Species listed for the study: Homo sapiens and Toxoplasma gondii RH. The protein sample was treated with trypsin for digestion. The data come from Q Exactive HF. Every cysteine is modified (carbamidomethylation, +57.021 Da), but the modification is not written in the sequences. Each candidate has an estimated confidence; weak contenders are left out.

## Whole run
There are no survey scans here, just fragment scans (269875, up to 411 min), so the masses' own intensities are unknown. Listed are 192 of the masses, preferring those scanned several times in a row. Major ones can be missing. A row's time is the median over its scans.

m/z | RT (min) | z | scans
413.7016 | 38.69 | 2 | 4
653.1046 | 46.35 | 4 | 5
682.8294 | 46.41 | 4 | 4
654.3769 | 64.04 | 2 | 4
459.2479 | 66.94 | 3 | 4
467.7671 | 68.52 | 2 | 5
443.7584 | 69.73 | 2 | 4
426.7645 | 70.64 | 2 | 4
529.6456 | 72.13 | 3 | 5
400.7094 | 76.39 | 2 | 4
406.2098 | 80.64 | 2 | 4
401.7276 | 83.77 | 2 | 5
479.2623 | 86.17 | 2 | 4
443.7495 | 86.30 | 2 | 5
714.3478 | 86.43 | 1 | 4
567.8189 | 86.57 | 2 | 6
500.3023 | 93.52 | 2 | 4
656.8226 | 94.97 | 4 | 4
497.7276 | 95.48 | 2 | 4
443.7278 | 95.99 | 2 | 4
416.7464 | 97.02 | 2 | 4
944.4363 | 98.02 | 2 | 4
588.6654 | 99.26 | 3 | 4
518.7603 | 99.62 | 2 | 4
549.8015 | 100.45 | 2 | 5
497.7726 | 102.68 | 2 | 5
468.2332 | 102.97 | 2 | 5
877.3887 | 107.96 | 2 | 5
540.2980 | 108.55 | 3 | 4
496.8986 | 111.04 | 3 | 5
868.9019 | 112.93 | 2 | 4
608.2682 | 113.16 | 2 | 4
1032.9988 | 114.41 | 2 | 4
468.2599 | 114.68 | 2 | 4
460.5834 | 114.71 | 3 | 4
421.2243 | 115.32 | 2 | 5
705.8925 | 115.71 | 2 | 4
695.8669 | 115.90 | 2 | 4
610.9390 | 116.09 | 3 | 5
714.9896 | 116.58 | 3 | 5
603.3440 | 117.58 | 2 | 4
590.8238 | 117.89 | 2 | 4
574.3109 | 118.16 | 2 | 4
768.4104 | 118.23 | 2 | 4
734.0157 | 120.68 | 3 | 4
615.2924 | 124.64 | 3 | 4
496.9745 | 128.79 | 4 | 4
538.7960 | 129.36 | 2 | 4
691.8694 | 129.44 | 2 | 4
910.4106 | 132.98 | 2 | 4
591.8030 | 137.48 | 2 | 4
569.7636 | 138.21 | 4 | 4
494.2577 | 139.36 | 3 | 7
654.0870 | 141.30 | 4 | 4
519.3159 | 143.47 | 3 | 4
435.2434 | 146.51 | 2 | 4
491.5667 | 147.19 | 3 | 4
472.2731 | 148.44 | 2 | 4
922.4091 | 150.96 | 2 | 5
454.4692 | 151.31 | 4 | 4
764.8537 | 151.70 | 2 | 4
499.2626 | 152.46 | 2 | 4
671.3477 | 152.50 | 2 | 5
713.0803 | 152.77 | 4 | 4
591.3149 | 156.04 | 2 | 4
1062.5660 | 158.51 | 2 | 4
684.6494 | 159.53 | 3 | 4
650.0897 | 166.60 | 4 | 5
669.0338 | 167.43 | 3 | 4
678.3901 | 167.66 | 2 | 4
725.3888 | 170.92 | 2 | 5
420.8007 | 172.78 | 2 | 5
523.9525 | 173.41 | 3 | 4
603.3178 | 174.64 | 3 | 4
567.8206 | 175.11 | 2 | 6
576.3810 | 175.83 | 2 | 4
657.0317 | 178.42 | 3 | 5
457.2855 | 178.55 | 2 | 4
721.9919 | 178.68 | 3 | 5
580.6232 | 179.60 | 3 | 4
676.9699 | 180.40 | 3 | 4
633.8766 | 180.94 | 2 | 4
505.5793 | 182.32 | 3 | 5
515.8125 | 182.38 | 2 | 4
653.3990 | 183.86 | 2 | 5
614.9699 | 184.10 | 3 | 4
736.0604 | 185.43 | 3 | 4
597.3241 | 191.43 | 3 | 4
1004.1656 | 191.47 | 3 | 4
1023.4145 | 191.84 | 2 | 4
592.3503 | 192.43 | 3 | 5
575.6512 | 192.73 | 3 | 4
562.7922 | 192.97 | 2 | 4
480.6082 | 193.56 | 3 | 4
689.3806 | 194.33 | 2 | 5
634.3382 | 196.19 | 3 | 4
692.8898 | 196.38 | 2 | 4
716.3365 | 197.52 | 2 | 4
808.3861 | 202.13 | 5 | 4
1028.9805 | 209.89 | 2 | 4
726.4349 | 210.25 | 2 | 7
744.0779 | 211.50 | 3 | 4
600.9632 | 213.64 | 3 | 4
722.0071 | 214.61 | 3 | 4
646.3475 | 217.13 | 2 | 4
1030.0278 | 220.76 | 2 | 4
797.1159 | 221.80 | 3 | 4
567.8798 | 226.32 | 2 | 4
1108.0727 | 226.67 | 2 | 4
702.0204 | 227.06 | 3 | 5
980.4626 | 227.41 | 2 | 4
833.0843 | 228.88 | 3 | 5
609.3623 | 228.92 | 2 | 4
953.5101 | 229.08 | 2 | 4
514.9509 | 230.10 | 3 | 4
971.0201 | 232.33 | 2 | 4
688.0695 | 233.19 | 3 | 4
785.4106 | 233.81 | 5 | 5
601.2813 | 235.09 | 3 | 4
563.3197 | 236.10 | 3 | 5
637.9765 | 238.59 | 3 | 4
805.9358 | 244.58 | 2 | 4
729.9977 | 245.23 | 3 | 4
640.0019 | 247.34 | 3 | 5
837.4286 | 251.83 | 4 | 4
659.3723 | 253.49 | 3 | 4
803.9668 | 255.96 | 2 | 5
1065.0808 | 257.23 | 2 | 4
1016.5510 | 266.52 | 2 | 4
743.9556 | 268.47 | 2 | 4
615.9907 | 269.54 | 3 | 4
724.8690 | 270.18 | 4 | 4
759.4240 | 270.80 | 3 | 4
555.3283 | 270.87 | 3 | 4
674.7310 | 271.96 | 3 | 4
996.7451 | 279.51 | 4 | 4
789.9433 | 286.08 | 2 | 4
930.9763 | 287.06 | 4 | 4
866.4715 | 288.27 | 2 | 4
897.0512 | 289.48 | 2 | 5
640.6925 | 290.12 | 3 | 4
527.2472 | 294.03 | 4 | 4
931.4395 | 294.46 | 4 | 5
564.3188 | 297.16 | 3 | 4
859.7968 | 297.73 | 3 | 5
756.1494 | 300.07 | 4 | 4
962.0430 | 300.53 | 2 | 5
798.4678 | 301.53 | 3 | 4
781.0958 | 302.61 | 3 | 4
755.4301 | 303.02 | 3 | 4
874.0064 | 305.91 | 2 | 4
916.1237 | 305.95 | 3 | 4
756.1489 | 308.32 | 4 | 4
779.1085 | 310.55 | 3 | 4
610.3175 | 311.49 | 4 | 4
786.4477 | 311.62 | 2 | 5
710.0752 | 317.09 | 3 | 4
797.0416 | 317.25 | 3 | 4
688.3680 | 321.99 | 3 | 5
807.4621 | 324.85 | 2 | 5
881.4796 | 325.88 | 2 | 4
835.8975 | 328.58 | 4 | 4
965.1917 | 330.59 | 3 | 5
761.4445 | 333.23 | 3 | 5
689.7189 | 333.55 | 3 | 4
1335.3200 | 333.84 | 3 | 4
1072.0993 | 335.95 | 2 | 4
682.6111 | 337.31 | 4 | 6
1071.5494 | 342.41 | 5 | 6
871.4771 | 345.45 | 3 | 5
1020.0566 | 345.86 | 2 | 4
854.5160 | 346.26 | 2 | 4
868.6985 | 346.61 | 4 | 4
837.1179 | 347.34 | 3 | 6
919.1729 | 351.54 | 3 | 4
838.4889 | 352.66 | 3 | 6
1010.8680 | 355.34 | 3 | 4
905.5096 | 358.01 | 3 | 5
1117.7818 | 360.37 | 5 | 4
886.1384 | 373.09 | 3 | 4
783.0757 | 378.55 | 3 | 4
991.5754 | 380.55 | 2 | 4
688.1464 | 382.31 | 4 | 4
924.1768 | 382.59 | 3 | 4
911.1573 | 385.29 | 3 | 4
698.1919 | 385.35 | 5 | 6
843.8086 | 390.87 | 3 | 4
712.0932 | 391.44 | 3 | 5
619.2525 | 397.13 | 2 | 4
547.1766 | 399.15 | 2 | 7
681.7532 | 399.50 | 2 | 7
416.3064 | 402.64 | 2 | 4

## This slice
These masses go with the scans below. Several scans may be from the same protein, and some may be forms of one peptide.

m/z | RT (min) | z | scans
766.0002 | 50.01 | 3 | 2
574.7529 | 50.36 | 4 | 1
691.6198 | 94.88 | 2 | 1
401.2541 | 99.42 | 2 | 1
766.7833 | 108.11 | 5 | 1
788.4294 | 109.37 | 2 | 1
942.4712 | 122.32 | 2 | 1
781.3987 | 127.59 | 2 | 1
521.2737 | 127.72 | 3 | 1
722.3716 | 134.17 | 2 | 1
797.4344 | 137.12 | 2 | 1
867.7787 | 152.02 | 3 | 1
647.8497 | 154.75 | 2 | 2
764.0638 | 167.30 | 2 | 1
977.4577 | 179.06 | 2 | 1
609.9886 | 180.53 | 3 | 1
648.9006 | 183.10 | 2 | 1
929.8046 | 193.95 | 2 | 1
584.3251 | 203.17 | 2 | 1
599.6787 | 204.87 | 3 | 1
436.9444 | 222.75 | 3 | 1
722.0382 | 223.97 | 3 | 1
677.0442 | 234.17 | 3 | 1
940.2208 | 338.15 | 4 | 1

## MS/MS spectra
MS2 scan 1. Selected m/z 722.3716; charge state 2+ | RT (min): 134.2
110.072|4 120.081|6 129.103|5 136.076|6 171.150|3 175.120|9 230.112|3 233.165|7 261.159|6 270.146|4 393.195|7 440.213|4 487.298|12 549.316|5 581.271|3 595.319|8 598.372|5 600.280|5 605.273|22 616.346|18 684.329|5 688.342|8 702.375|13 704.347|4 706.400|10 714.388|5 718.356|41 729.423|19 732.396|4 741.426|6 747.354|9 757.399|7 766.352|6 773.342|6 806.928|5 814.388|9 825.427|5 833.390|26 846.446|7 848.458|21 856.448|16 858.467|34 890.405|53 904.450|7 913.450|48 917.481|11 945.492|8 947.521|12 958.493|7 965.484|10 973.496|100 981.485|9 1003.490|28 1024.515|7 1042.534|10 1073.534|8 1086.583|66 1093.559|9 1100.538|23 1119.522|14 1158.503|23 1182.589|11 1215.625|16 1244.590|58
Ions assigned: y1 +R at 175.120, y3 +MS at 393.195, y5 +PD at 605.273, y6 +I at 718.356, y7 +D at 833.390, y8 +G at 890.405, y9 +L at 1003.490, y10 +P at 1100.538, y12 +SG at 1244.590, a2 at 171.150
ID: VVSGPLGDIPDMSR isolated at M+1
Confidence: 0.99
From: WD domain, G-beta repeat-containing protein (TGRH88_076490, A0A7J6K469, Toxoplasma gondii)

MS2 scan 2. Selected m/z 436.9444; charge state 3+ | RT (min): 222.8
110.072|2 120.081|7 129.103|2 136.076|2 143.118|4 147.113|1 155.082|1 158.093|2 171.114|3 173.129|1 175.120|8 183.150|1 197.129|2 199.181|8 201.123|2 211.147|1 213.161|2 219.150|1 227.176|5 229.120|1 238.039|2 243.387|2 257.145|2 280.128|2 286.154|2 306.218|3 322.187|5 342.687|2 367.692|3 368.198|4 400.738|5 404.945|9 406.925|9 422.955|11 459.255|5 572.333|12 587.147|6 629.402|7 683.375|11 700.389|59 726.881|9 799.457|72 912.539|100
Ions assigned: y1 +R at 175.120, y2 +F at 322.187, y3 +H at 459.255, y4 +L at 572.333, y5 +Q at 700.389, y6 +V at 799.457, y7 +L at 912.539, b2 +VA at 171.114, y1-NH3 at 158.093, y5-NH3 at 683.375, a2 at 143.118, internal-LI-CO at 199.181, internal-LV at 213.161, internal-LI at 227.176, Imm-H at 110.072, Imm-F at 120.081
ID: VALILVQLHFR
Confidence: 0.99
From: WD domain, G-beta repeat-containing protein (TGRH88_076490, A0A7J6K469, Toxoplasma gondii)

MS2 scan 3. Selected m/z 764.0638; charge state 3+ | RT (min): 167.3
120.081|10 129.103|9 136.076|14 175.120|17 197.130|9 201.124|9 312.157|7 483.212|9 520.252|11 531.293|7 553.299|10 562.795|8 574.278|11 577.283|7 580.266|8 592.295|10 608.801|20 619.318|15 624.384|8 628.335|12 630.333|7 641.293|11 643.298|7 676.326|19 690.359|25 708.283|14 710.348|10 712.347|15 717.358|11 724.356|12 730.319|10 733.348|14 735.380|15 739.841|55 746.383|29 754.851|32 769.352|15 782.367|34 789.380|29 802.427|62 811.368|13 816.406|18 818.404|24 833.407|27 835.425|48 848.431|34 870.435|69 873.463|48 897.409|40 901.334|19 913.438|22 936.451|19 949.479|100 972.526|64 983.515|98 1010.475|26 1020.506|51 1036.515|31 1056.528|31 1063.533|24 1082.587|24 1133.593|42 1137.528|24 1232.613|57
Ions assigned: y1 +R at 175.120, y4 +VMD at 520.252, y5 +V at 619.318, y6 +A at 690.359, y8 +SA at 848.431, y9 +T at 949.479, y10 +A at 1020.506, b8 at 870.435, b9 +L at 983.515, b10 +V at 1082.587
ID: EALREDGVLVSTATSAAVVMDR
Confidence: 0.90
From: WD domain, G-beta repeat-containing protein (TGRH88_076490, A0A7J6K469, Toxoplasma gondii)

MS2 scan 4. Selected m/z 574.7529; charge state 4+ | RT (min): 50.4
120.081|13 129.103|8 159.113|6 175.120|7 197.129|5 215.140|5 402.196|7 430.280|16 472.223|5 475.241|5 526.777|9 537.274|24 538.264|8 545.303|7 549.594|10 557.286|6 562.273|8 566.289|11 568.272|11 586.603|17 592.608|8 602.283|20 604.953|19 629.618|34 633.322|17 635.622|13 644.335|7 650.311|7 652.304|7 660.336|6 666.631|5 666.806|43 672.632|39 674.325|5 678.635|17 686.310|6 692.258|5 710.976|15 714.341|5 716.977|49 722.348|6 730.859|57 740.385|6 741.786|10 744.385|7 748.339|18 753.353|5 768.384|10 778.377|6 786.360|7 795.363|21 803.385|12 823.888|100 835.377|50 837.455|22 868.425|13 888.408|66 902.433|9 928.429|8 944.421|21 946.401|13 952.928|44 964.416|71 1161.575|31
Ions assigned: y1 +R at 175.120, y4 +IAA at 430.280, y5 +D at 545.303, y6 +D at 660.336, y10++ at 602.283, y11++ +E at 666.806, y12++ +K at 730.859, y14++ +GE at 823.888, y14+++ at 549.594, y15++ +E at 888.408, y15+++ at 592.608, y16++ +E at 952.928, y16+++ at 635.622, y17+++ +E at 678.635, y18+++ +D at 716.977, y12-NH3++ at 722.348, y13-H2O++ at 786.360, y16-NH3++ at 944.421, Imm-F at 120.081
ID: FDEEEGEKEEEREDDIAAR
Confidence: 0.99
From: WD domain, G-beta repeat-containing protein (TGRH88_076490, A0A7J6K469, Toxoplasma gondii)

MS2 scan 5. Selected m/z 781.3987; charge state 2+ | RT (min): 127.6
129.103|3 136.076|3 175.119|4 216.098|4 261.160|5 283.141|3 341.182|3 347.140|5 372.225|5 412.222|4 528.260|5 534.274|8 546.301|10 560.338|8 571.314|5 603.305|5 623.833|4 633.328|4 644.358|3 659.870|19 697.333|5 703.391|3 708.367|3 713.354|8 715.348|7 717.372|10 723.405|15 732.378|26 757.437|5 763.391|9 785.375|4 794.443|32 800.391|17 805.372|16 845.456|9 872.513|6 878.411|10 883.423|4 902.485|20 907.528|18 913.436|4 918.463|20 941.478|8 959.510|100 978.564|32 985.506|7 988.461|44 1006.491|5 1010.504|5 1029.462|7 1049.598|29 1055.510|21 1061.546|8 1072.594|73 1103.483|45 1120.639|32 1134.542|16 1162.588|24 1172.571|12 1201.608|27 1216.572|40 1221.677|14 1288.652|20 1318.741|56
Ions assigned: y3 +PQK at 372.225, y6 +SGS at 603.305, y8 +SD at 805.372, y9 +L at 918.463, y10 +H at 1055.510, y10++ at 528.260, b2 +LF at 261.160, b5 +VFH at 644.358, b6 +L at 757.437, b8 +SD at 959.510, y1-H2O at 129.103, b8-H2O at 941.478, b11-H2O at 1172.571
ID: LFVFHLSDSGSPQK
Confidence: 0.55
From: WD domain, G-beta repeat-containing protein (TGRH88_076490, A0A7J6K469, Toxoplasma gondii), if the peptide is right

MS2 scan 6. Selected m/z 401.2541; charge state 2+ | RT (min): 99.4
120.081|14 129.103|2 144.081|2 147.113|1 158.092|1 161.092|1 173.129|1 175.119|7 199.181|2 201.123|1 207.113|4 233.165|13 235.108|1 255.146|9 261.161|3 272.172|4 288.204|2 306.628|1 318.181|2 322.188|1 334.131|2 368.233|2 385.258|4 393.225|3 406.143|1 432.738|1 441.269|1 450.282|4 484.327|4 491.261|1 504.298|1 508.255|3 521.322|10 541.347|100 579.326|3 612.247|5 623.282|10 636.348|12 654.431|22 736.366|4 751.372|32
Ions assigned: y1 +R at 175.119, y2 +P at 272.172, y3 +L at 385.258, y4 +V at 484.327, y5 +G at 541.347, y6 +L at 654.431, b2 +FL at 261.161, b3 +G at 318.181, y1-NH3 at 158.092, y2-NH3 at 255.146, y3-NH3 at 368.233, a2 at 233.165, Imm-F at 120.081
ID: FLGVLPR
Confidence: 0.99
From: WD domain, G-beta repeat-containing protein (TGRH88_076490, A0A7J6K469, Toxoplasma gondii)

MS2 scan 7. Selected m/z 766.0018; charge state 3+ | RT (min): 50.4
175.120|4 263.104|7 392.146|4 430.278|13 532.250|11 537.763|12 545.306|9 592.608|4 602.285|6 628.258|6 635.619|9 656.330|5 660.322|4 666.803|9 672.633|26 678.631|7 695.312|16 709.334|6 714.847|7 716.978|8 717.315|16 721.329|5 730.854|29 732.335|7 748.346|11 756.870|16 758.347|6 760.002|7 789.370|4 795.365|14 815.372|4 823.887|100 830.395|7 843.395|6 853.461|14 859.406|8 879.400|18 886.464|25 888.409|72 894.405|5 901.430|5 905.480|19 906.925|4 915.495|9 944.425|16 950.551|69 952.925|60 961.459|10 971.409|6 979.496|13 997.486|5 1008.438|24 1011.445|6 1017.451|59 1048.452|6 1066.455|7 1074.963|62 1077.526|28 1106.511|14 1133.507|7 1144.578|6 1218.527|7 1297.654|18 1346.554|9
The same neutral mass as scan 4, in a different charge state and at about the same time. The peaks in common include scan 4's y10++, y11++, y12++, y14++, y15++, y16++, y16+++ and y18+++.
Ions assigned: y1 +R at 175.120, y4 +IAA at 430.278, y5 +D at 545.306, y7 +ED at 789.370, y9++ +ER at 537.763, y10++ +E at 602.285, y11++ +E at 666.803, y12++ +K at 730.854, y14++ +GE at 823.887, y15++ +E at 888.409, y16++ +E at 952.925, y16+++ at 635.619, y17++ +E at 1017.451, y18++ +D at 1074.963, y18+++ at 716.978, b2 +FD at 263.104, b3 +E at 392.146, y14-NH3++ at 815.372, y15-H2O++ at 879.400, y17-H2O++ at 1008.438, y18-NH3++ at 1066.455, prec-H2O+++ at 760.002, y18+++ iso1 at 717.315
ID: FDEEEGEKEEEREDDIAAR
Confidence: 0.99
From: WD domain, G-beta repeat-containing protein (TGRH88_076490, A0A7J6K469, Toxoplasma gondii)

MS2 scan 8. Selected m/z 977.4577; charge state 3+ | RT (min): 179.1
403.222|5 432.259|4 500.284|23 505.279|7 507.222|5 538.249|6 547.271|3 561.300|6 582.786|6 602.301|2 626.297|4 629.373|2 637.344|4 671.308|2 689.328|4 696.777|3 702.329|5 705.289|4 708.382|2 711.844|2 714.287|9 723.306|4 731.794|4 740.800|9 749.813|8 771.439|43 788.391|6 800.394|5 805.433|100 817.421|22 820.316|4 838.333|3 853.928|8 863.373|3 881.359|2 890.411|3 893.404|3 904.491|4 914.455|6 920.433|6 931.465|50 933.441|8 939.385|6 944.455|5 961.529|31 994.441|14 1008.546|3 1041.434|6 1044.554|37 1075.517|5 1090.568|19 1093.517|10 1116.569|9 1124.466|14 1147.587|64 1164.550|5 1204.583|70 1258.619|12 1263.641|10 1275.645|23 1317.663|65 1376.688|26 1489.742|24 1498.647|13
Ions assigned: y4 at 432.259, y5 +E at 561.300, y7 +PI at 771.439, y8 +C at 931.465, y9 +L at 1044.554, y10 +C at 1204.583, y11 +L at 1317.663, b7 at 723.306, b8 +D at 838.333, b9 +T at 939.385, b11 +GQ at 1124.466, b14++ +STD at 714.287, b15++ +A at 749.813, y14-NH3++ at 800.394, b7-H2O at 705.289, b8-H2O at 820.316, b15-H2O++ at 740.800
ID: EAHAEGQDTGQSTDAILCLCPIESVAR isolated at M+2
Confidence: 0.99
From: WD domain, G-beta repeat-containing protein (TGRH88_076490, A0A7J6K469, Toxoplasma gondii)

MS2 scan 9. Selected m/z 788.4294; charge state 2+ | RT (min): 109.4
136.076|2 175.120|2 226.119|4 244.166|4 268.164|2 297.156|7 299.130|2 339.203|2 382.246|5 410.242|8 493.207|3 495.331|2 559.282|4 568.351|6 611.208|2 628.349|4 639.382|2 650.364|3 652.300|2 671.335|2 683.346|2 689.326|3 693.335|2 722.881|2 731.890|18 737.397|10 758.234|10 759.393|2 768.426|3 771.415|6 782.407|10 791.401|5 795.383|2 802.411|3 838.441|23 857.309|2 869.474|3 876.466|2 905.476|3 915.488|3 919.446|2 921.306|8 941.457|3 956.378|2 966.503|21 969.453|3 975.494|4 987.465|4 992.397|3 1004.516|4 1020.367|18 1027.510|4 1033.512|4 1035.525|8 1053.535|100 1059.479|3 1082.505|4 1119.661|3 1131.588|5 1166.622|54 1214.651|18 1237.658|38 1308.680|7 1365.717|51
Ions assigned: y1 +R at 175.120, y6 at 650.364, y7 +S at 737.397, y8 +T at 838.441, y9 +Q at 966.503, y10 +S at 1053.535, y11 +L at 1166.622, y12 +A at 1237.658, y13 +A at 1308.680, y14 +G at 1365.717, y15++ +P at 731.890, b3 +LPG at 268.164, b4 +A at 339.203, b5 +A at 410.242, y10-H2O at 1035.525, y15-H2O++ at 722.881, a5 at 382.246, internal-PGA at 226.119, internal-PGAA at 297.156
ID: LPGAALSQTSFAVASR
Confidence: 0.99
From: WD domain, G-beta repeat-containing protein (TGRH88_076490, A0A7J6K469, Toxoplasma gondii)

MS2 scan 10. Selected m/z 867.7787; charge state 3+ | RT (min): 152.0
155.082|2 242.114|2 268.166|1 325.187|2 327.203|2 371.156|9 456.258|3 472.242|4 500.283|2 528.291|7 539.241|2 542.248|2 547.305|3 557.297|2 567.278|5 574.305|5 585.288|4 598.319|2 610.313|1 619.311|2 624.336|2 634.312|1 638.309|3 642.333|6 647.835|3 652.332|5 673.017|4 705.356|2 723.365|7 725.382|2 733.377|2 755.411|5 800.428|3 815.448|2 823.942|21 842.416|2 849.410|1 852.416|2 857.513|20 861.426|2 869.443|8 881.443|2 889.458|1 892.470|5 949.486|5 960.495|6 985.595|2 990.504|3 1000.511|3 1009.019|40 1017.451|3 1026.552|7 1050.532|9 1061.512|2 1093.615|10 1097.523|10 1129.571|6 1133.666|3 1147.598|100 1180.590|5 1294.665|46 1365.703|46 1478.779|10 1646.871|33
Ions assigned: y4 at 528.291, y5 +N at 642.333, y6 +L at 755.411, y7 +H at 892.470, y8 +G at 949.486, y9 +T at 1050.532, y10 +P at 1147.598, y10++ at 574.305, y11 +F at 1294.665, y11++ at 647.835, y12 +A at 1365.703, y13 +L at 1478.779, y15 +PA at 1646.871, y15++ at 823.942, y16++ +D at 881.443, y18++ +GT at 960.495, y19++ +P at 1009.019, b6 at 585.288, y10-H2O at 1129.571, y19-NH3++ at 1000.511, b6-H2O at 567.278, a6 at 557.297, internal-PG at 155.082, internal-SPG at 242.114, internal-PGL at 268.166, internal-LNP at 325.187, internal-ESPG at 371.156, internal-PALAF at 500.283
ID: TESPGLPGTDPALAFPTGHLNPQQR
Confidence: 0.99
From: WD domain, G-beta repeat-containing protein (TGRH88_076490, A0A7J6K469, Toxoplasma gondii)

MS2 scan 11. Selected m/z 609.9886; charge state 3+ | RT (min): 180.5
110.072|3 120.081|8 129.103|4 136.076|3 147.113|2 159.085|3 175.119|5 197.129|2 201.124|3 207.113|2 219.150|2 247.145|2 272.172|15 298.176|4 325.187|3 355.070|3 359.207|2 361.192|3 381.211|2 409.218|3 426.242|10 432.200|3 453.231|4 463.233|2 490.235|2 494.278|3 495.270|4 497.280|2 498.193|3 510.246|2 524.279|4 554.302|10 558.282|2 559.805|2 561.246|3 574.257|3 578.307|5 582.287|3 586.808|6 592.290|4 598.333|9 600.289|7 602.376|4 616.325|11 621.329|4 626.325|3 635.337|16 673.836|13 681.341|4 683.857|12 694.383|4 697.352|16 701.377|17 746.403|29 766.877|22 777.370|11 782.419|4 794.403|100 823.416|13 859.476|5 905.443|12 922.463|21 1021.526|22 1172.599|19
Ions assigned: y1 +K at 147.113, y4 +FFH at 578.307, y6 +PA at 746.403, y7 +L at 859.476, y10 +PSE at 1172.599, y10++ at 586.808, y11++ +P at 635.337, y12++ +P at 683.857, b2 +VF at 247.145, b3 +N at 361.192, y1-H2O at 129.103, y11-H2O++ at 626.325, a2 at 219.150, internal-PAFF at 463.233, internal-PPPSEL at 621.329, Imm-H at 110.072, Imm-F at 120.081
ID: VFNTPPPSELPAFFHK
Confidence: 0.99
From: DUF6832 domain-containing protein (BN1205_085835, A0A125YNS8, Toxoplasma gondii)

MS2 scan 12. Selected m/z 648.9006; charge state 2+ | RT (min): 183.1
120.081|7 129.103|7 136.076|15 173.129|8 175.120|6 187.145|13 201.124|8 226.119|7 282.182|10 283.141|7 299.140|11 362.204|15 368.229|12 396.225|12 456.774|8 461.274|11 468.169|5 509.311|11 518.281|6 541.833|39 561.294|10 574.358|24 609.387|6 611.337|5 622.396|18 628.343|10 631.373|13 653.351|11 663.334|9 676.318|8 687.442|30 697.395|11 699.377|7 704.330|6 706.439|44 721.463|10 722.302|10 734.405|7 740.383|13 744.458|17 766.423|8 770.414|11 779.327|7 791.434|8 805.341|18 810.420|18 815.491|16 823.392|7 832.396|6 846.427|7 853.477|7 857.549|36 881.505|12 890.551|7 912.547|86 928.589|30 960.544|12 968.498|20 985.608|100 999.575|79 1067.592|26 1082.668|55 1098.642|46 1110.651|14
Ions assigned: y4 at 362.204, y5 +V at 461.274, y6 +L at 574.358, y7 +L at 687.442, y9 +GL at 857.549, y10 +A at 928.589, y11 +G at 985.608, y12 +P at 1082.668, y12++ at 541.833, y1-H2O at 129.103, a2 at 187.145, internal-PGA at 226.119, internal-PGAG at 283.141, internal-PGAGL at 396.225, internal-PGAGLL at 509.311
ID: TLPGAGLLLVSAGK
Confidence: 0.99
From: WD domain, G-beta repeat-containing protein (TGRH88_076490, A0A7J6K469, Toxoplasma gondii)
Likely interfering peptide: VTVSPALLEELK [z=2] - b2 at 201.124, y4 at 518.281, y5 at 631.373, y6 at 744.458, y7 at 815.491, y8 at 912.547, y9 at 999.575, y10 at 1098.642

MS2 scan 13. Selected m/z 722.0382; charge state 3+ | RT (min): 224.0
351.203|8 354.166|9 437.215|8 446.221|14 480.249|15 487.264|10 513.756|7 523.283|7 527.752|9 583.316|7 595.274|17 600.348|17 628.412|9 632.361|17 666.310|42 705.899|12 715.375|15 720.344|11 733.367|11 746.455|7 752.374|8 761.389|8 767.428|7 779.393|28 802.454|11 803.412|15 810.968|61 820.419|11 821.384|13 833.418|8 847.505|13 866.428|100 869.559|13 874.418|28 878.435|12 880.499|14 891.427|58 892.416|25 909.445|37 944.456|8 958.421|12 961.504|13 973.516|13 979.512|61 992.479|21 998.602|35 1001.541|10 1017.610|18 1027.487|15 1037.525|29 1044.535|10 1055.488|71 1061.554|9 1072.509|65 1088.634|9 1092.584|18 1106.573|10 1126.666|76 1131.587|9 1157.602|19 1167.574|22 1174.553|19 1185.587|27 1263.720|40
Ions assigned: y3 +GFK at 351.203, y4 +E at 480.249, y5 +D at 595.274, y6 +A at 666.310, y7 +I at 779.393, y8 +S at 866.428, y9 +L at 979.512, y15++ at 833.418, b9 at 909.445, b10 +Y at 1072.509, b11 +L at 1185.587, y7-H2O at 761.389, y9-H2O at 961.504, b7-H2O at 733.367, b8-NH3 at 821.384, b9-H2O at 891.427, b9-NH3 at 892.416, b9-H2O++ at 446.221, b10-NH3 at 1055.488, b10-H2O++ at 527.752, b11-H2O at 1167.574, a11 at 1157.602
ID: QLAVSHDSAYLLSIADEGFK
Confidence: 0.99
From: WD domain, G-beta repeat-containing protein (TGRH88_076490, A0A7J6K469, Toxoplasma gondii)
Likely interfering peptide: QIEAVPLFHQEQLIIQVR [z=3] - y5 at 628.412, y7 at 869.559, y8 at 998.602, y9 at 1126.666, y10 at 1263.720

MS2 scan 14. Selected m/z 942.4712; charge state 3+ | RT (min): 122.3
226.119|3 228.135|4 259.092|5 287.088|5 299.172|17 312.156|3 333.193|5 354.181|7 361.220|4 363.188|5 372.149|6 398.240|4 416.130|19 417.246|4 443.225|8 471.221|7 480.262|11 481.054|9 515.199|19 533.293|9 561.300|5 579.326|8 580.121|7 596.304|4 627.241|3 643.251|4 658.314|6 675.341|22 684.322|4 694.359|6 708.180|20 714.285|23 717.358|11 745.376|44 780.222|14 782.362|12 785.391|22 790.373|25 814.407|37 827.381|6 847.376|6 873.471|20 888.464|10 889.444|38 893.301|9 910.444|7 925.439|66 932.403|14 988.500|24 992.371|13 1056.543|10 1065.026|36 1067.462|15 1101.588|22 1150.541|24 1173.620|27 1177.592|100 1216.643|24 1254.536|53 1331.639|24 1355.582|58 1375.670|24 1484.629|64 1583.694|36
Ions assigned: y3 +SEK at 363.188, y5 +AV at 533.293, y7 +PD at 745.376, y8 +K at 873.471, y11 +TLE at 1216.643, y20++ at 1065.026, y22++ +PQ at 1177.592, b5 at 372.149, b6 +V at 471.221, a6 at 443.225, internal-PQGALE at 596.304
ID: ADAGGVPQGALEADQLDTLEKPDAVSEK isolated at M+1
Confidence: 0.90
From: WD domain, G-beta repeat-containing protein (TGRH88_076490, A0A7J6K469, Toxoplasma gondii)

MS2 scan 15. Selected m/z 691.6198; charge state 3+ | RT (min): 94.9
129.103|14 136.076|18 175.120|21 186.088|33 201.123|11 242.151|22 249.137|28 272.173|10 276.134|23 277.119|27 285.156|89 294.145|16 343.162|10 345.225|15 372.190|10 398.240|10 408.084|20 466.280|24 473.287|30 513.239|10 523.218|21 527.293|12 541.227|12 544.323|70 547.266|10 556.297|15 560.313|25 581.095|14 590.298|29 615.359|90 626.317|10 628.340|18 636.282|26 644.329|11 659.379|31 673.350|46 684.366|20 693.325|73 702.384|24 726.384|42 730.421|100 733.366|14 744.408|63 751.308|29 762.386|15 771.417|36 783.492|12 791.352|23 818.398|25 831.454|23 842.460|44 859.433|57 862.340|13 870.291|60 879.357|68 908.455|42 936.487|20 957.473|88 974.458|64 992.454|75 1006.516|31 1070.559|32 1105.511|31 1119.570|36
Ions assigned: no assignments
ID: no confident match

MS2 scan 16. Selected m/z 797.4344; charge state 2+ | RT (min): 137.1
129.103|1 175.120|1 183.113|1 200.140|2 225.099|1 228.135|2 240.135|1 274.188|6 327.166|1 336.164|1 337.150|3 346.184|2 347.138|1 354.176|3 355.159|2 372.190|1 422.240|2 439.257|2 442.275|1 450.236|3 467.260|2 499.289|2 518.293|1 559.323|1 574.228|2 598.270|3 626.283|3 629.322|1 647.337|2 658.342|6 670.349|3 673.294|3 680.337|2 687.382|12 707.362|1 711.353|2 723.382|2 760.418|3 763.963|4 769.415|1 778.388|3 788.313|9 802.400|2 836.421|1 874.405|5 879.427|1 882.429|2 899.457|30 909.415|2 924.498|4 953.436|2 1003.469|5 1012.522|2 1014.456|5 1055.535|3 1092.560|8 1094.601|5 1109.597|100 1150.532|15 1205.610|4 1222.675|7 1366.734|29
Ions assigned: y1 +R at 175.120, y2 +V at 274.188, y5 +GLD at 559.323, y6 +Q at 687.382, y7 +D at 802.400, y8 +P at 899.457, y8++ at 450.236, y10 +PL at 1109.597, y11 +L at 1222.675, y13 +GS at 1366.734, b2 +QV at 228.135, b4 +GS at 372.190, b11 at 1092.560, y6-NH3 at 670.349, y8-NH3 at 882.429, b4-H2O at 354.176, b4-NH3 at 355.159, b5-H2O at 467.260, a2 at 200.140, internal-PDQGLD at 626.283
ID: QVGSLPLPDQGLDVR
Confidence: 0.99
From: WD domain, G-beta repeat-containing protein (TGRH88_076490, A0A7J6K469, Toxoplasma gondii)
Likely interfering peptide: SHYADVDPENQNFLLESNLGK [z=3] - b2 at 225.099, y5 at 518.293, b5 at 574.228, y6 at 647.337, b6 at 673.294, y7 at 760.418

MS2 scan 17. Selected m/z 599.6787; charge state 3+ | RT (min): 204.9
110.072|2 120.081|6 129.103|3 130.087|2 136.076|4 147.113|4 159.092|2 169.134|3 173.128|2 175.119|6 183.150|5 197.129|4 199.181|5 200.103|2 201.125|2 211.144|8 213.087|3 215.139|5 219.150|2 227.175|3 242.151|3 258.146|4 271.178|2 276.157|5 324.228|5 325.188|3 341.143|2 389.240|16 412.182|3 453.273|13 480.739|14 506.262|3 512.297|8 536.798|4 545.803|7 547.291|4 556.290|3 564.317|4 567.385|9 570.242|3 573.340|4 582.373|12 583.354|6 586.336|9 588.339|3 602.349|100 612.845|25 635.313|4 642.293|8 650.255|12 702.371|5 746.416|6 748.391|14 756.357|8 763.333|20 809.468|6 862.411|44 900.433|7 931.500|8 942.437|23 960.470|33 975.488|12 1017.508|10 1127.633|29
Ions assigned: y1 +K at 147.113, y2 +E at 276.157, y8 at 931.500, y10 +PV at 1127.633, y10++ at 564.317, y11++ +P at 612.845, b2 +LL at 227.175, b5 +AQF at 573.340, y1-H2O at 129.103, y1-NH3 at 130.087, y2-H2O at 258.146, a2 at 199.181, Imm-F at 120.081
ID: LLAQFPPVLEAVKDEK
Confidence: 0.80
From: DUF6832 domain-containing protein (BN1205_085835, A0A125YNS8, Toxoplasma gondii), if the peptide is right

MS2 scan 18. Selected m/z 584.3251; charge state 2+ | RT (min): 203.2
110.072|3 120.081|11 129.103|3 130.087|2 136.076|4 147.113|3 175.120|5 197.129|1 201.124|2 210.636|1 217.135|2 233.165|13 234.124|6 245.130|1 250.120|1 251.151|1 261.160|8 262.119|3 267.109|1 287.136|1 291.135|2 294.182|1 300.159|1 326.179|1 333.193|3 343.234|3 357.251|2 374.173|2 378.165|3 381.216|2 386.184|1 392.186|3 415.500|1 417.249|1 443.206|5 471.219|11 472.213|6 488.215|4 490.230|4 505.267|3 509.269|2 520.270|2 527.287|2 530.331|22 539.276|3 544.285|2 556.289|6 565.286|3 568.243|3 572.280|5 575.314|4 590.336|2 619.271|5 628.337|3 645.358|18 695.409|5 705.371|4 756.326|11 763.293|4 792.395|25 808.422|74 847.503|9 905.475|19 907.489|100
Ions assigned: y1 +R at 175.120, y3 +IE at 417.249, y4 +L at 530.331, y5 +D at 645.358, y6 +Y at 808.422, y7 +V at 907.489, b2 +FL at 261.160, y2-NH3 at 287.136, y5-NH3 at 628.337, a2 at 233.165, internal-VYD at 378.165, internal-YDLI at 505.267, Imm-F at 120.081, Imm-Y at 136.076
ID: FLVYDLIER
Confidence: 0.99
From: DUF6832 domain-containing protein (BN1205_085835, A0A125YNS8, Toxoplasma gondii)

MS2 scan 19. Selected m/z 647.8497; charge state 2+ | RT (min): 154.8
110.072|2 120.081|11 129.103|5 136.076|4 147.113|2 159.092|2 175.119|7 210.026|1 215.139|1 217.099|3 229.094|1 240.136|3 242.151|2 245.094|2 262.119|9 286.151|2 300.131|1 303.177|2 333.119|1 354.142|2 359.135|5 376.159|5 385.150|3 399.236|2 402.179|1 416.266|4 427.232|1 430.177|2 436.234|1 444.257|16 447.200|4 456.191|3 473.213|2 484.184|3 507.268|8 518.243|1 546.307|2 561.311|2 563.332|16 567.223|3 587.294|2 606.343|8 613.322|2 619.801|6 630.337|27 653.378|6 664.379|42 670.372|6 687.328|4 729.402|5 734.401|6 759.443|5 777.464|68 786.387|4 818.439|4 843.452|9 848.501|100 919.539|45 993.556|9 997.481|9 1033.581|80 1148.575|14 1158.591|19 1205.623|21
Ions assigned: y1 +R at 175.119, y2 +Q at 303.177, y3 +L at 416.266, y4 +F at 563.332, y5 +T at 664.379, y6 +L at 777.464, y7 +A at 848.501, y8 +A at 919.539, y9 +N at 1033.581, b2 +FN at 262.119, b3 +N at 376.159, b4 +A at 447.200, b5 +A at 518.243, y2-NH3 at 286.151, y3-NH3 at 399.236, y4-NH3 at 546.307, b2-NH3 at 245.094, b3-NH3 at 359.135, b4-NH3 at 430.177, internal-LT at 215.139, internal-NN at 229.094, internal-LQ at 242.151, internal-NNA at 300.131, Imm-F at 120.081
ID: FNNAALTFLQR
Confidence: 0.99
From: WD domain, G-beta repeat-containing protein (TGRH88_076490, A0A7J6K469, Toxoplasma gondii)

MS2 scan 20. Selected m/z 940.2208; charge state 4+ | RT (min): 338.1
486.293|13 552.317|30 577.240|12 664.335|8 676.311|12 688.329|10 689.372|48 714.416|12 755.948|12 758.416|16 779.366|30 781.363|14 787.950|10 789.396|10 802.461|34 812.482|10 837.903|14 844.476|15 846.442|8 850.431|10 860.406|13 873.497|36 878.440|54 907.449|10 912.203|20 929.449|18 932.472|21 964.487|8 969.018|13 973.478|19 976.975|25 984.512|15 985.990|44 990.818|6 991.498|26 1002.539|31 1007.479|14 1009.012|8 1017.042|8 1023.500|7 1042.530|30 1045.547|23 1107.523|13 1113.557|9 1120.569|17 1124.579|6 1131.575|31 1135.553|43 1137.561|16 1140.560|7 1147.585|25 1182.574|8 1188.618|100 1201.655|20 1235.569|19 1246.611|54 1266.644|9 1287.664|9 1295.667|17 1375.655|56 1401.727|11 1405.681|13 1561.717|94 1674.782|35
Ions assigned: y4 at 552.317, y5 +H at 689.372, y6 +L at 802.461, y7 +A at 873.497, y8 +E at 1002.539, y9 +E at 1131.575, y10 +D at 1246.611, y11 +E at 1375.655, y11++ at 688.329, y13 +GE at 1561.717, y13++ at 781.363, y14 +L at 1674.782, y14++ at 837.903, y17++ +SAL at 973.478, y20++ +PQV at 1135.553, y27+++ at 1023.500, b6 at 789.396, b8 +TT at 991.498, b17++ at 985.990, b18++ +L at 1042.530, y8-H2O at 984.512, y9-H2O at 1113.557, y17-H2O++ at 964.487, b17-H2O++ at 976.975, internal-PNFW[Dioxidation] at 577.240, internal-PNFW[Dioxidation]V at 676.311
ID: IPNFW[Dioxidation]VTTFVNHPQVSALLGEEDEEALHYLTR
Confidence: 0.80
From: Protein SET (SET, Q01105, Homo sapiens), if the peptide is right

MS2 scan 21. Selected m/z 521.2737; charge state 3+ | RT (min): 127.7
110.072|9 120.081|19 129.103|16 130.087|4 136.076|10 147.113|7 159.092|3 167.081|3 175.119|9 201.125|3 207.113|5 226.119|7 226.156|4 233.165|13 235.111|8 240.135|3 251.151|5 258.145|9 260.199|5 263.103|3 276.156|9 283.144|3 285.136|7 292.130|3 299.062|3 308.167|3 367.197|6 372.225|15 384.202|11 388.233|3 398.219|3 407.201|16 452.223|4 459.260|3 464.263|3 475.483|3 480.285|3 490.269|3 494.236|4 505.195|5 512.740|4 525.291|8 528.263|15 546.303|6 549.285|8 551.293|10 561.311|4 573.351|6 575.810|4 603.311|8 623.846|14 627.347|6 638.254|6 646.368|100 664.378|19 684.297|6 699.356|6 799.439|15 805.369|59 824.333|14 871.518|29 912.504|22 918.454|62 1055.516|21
Ions assigned: y1 +K at 147.113, y3 +PQ at 372.225, y4 +S at 459.260, y6 +SG at 603.311, y8 +SD at 805.369, y9 +L at 918.454, y10 +H at 1055.516, y10++ at 528.263, y1-H2O at 129.103, y1-NH3 at 130.087, y2-NH3 at 258.145, b13-H2O++ at 699.356, a2 at 233.165, internal-VFH at 384.202, internal-FHL at 398.219, Imm-H at 110.072, Imm-F at 120.081
ID: LFVFHLSDSGSPQK
Confidence: 0.99
From: WD domain, G-beta repeat-containing protein (TGRH88_076490, A0A7J6K469, Toxoplasma gondii)

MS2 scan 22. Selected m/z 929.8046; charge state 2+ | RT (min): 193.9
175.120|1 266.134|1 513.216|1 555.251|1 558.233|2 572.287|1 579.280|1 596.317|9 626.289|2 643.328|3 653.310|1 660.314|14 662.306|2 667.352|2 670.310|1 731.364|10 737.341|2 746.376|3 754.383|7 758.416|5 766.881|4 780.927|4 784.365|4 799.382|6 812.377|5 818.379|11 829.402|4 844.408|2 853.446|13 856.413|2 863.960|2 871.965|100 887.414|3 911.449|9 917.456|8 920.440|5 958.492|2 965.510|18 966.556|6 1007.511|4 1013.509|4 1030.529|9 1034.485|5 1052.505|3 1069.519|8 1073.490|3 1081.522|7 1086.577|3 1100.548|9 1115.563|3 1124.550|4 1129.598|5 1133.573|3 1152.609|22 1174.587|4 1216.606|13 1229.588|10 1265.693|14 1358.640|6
Ions assigned: no assignments
ID: none found

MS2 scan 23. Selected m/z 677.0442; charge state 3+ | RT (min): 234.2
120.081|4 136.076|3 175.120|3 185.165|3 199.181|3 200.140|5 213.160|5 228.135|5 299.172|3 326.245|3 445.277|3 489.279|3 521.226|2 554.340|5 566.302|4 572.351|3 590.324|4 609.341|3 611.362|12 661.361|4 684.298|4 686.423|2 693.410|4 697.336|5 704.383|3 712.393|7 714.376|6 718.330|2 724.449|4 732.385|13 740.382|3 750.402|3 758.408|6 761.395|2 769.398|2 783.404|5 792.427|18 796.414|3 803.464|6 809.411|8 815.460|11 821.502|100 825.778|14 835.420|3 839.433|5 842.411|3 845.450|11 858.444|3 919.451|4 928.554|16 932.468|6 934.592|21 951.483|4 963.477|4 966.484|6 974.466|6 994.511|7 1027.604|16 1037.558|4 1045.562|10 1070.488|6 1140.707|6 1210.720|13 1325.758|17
Ions assigned: y5 at 554.340, y6 +G at 611.362, y7 +L at 724.449, y8 +P at 821.502, y9 +L at 934.592, y11 +YL at 1210.720, y12 +D at 1325.758, b2 +NL at 228.135, b3 +A at 299.172, a2 at 200.140, internal-LEYD at 521.226, Imm-Y at 136.076
ID: NLALEYDYLLPLGPGRPK
Confidence: 0.99
From: DUF6832 domain-containing protein (BN1205_085835, A0A125YNS8, Toxoplasma gondii)

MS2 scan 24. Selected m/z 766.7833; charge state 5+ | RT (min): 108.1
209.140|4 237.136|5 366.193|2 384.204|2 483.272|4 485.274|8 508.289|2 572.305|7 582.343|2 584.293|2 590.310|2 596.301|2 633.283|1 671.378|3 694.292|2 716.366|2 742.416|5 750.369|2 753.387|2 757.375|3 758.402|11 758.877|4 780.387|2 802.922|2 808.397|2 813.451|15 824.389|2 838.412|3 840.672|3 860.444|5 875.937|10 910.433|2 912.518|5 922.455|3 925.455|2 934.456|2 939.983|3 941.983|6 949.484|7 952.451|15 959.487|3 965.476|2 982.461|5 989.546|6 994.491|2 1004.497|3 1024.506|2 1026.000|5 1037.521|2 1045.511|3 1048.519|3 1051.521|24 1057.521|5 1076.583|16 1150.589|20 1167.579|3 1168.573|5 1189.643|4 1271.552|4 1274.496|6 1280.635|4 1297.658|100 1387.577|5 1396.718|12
Ions assigned: y6 at 590.310, y8 +PA at 758.402, y10 +EH at 1024.506, y17++ at 875.937, y17+++ at 584.293, y18++ +K at 939.983, y19++ +E at 1004.497, y30+++ at 1045.511, b10 at 824.389, y5-H2O at 485.274, y6-H2O at 572.305, y24-H2O++ at 1280.635, b12-H2O at 1048.519
ID: ADAGGVPQGALEADQLDTLEKPDAVSEKEHPASVEGAK
Confidence: 0.60
From: WD domain, G-beta repeat-containing protein (TGRH88_076490, A0A7J6K469, Toxoplasma gondii), if the peptide is right

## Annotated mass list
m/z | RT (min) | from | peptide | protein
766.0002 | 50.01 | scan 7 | FDEEEGEKEEEREDDIAAR | WD domain, G-beta repeat-containing protein (A0A7J6K469)
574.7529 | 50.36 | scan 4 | FDEEEGEKEEEREDDIAAR | WD domain, G-beta repeat-containing protein (A0A7J6K469)
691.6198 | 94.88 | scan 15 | no label | -
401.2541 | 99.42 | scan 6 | FLGVLPR | WD domain, G-beta repeat-containing protein (A0A7J6K469)
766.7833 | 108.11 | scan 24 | ADAGGVPQGALEADQLDTLEKPDAVSEKEHPASVEGAK (uncertain) | WD domain, G-beta repeat-containing protein (A0A7J6K469), if the peptide is right
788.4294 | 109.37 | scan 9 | LPGAALSQTSFAVASR | WD domain, G-beta repeat-containing protein (A0A7J6K469)
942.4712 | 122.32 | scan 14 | ADAGGVPQGALEADQLDTLEKPDAVSEK isolated at M+1 | WD domain, G-beta repeat-containing protein (A0A7J6K469)
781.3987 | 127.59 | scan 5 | LFVFHLSDSGSPQK (uncertain) | WD domain, G-beta repeat-containing protein (A0A7J6K469), if the peptide is right
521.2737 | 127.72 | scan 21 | LFVFHLSDSGSPQK | WD domain, G-beta repeat-containing protein (A0A7J6K469)
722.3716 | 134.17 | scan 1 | VVSGPLGDIPDMSR isolated at M+1 | WD domain, G-beta repeat-containing protein (A0A7J6K469)
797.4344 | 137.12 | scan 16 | QVGSLPLPDQGLDVR | WD domain, G-beta repeat-containing protein (A0A7J6K469)
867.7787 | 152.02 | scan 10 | TESPGLPGTDPALAFPTGHLNPQQR | WD domain, G-beta repeat-containing protein (A0A7J6K469)
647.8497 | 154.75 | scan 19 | FNNAALTFLQR | WD domain, G-beta repeat-containing protein (A0A7J6K469)
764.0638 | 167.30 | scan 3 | EALREDGVLVSTATSAAVVMDR | WD domain, G-beta repeat-containing protein (A0A7J6K469)
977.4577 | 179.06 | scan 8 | EAHAEGQDTGQSTDAILCLCPIESVAR isolated at M+2 | WD domain, G-beta repeat-containing protein (A0A7J6K469)
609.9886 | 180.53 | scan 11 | VFNTPPPSELPAFFHK | DUF6832 domain-containing protein (A0A125YNS8)
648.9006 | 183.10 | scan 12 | TLPGAGLLLVSAGK | WD domain, G-beta repeat-containing protein (A0A7J6K469)
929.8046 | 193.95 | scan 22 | no label | -
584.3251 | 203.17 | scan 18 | FLVYDLIER | DUF6832 domain-containing protein (A0A125YNS8)
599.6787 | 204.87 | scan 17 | LLAQFPPVLEAVKDEK (uncertain) | DUF6832 domain-containing protein (A0A125YNS8), if the peptide is right
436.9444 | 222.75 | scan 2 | VALILVQLHFR | WD domain, G-beta repeat-containing protein (A0A7J6K469)
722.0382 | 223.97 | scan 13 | QLAVSHDSAYLLSIADEGFK | WD domain, G-beta repeat-containing protein (A0A7J6K469)
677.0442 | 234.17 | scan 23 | NLALEYDYLLPLGPGRPK | DUF6832 domain-containing protein (A0A125YNS8)
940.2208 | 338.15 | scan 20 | IPNFW[Dioxidation]VTTFVNHPQVSALLGEEDEEALHYLTR (uncertain) | SET, if the peptide is right

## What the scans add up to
- Scans 1, 2, 3, 4, 6, 7, 8, 9, 10, 12, 13, 14, 16, 19 and 21: 14 peptides of WD domain, G-beta repeat-containing protein (TGRH88_076490, A0A7J6K469, Toxoplasma gondii). These scans cover residues 278-291, 407-413, 509-527, 631-650, 734-747, 758-772, 944-965, 1126-1163, 1195-1205, 1797-1824, 1837-1852, 1861-1874 and 2010-2034 of its 2467 residues. Scans 5 and 24 may belong here too.
- Scans 11, 18 and 23: 3 peptides of DUF6832 domain-containing protein (BN1205_085835, A0A125YNS8, Toxoplasma gondii). These scans cover residues 20-35, 99-107 and 372-389 of its 475 residues. Scan 17 may belong here too.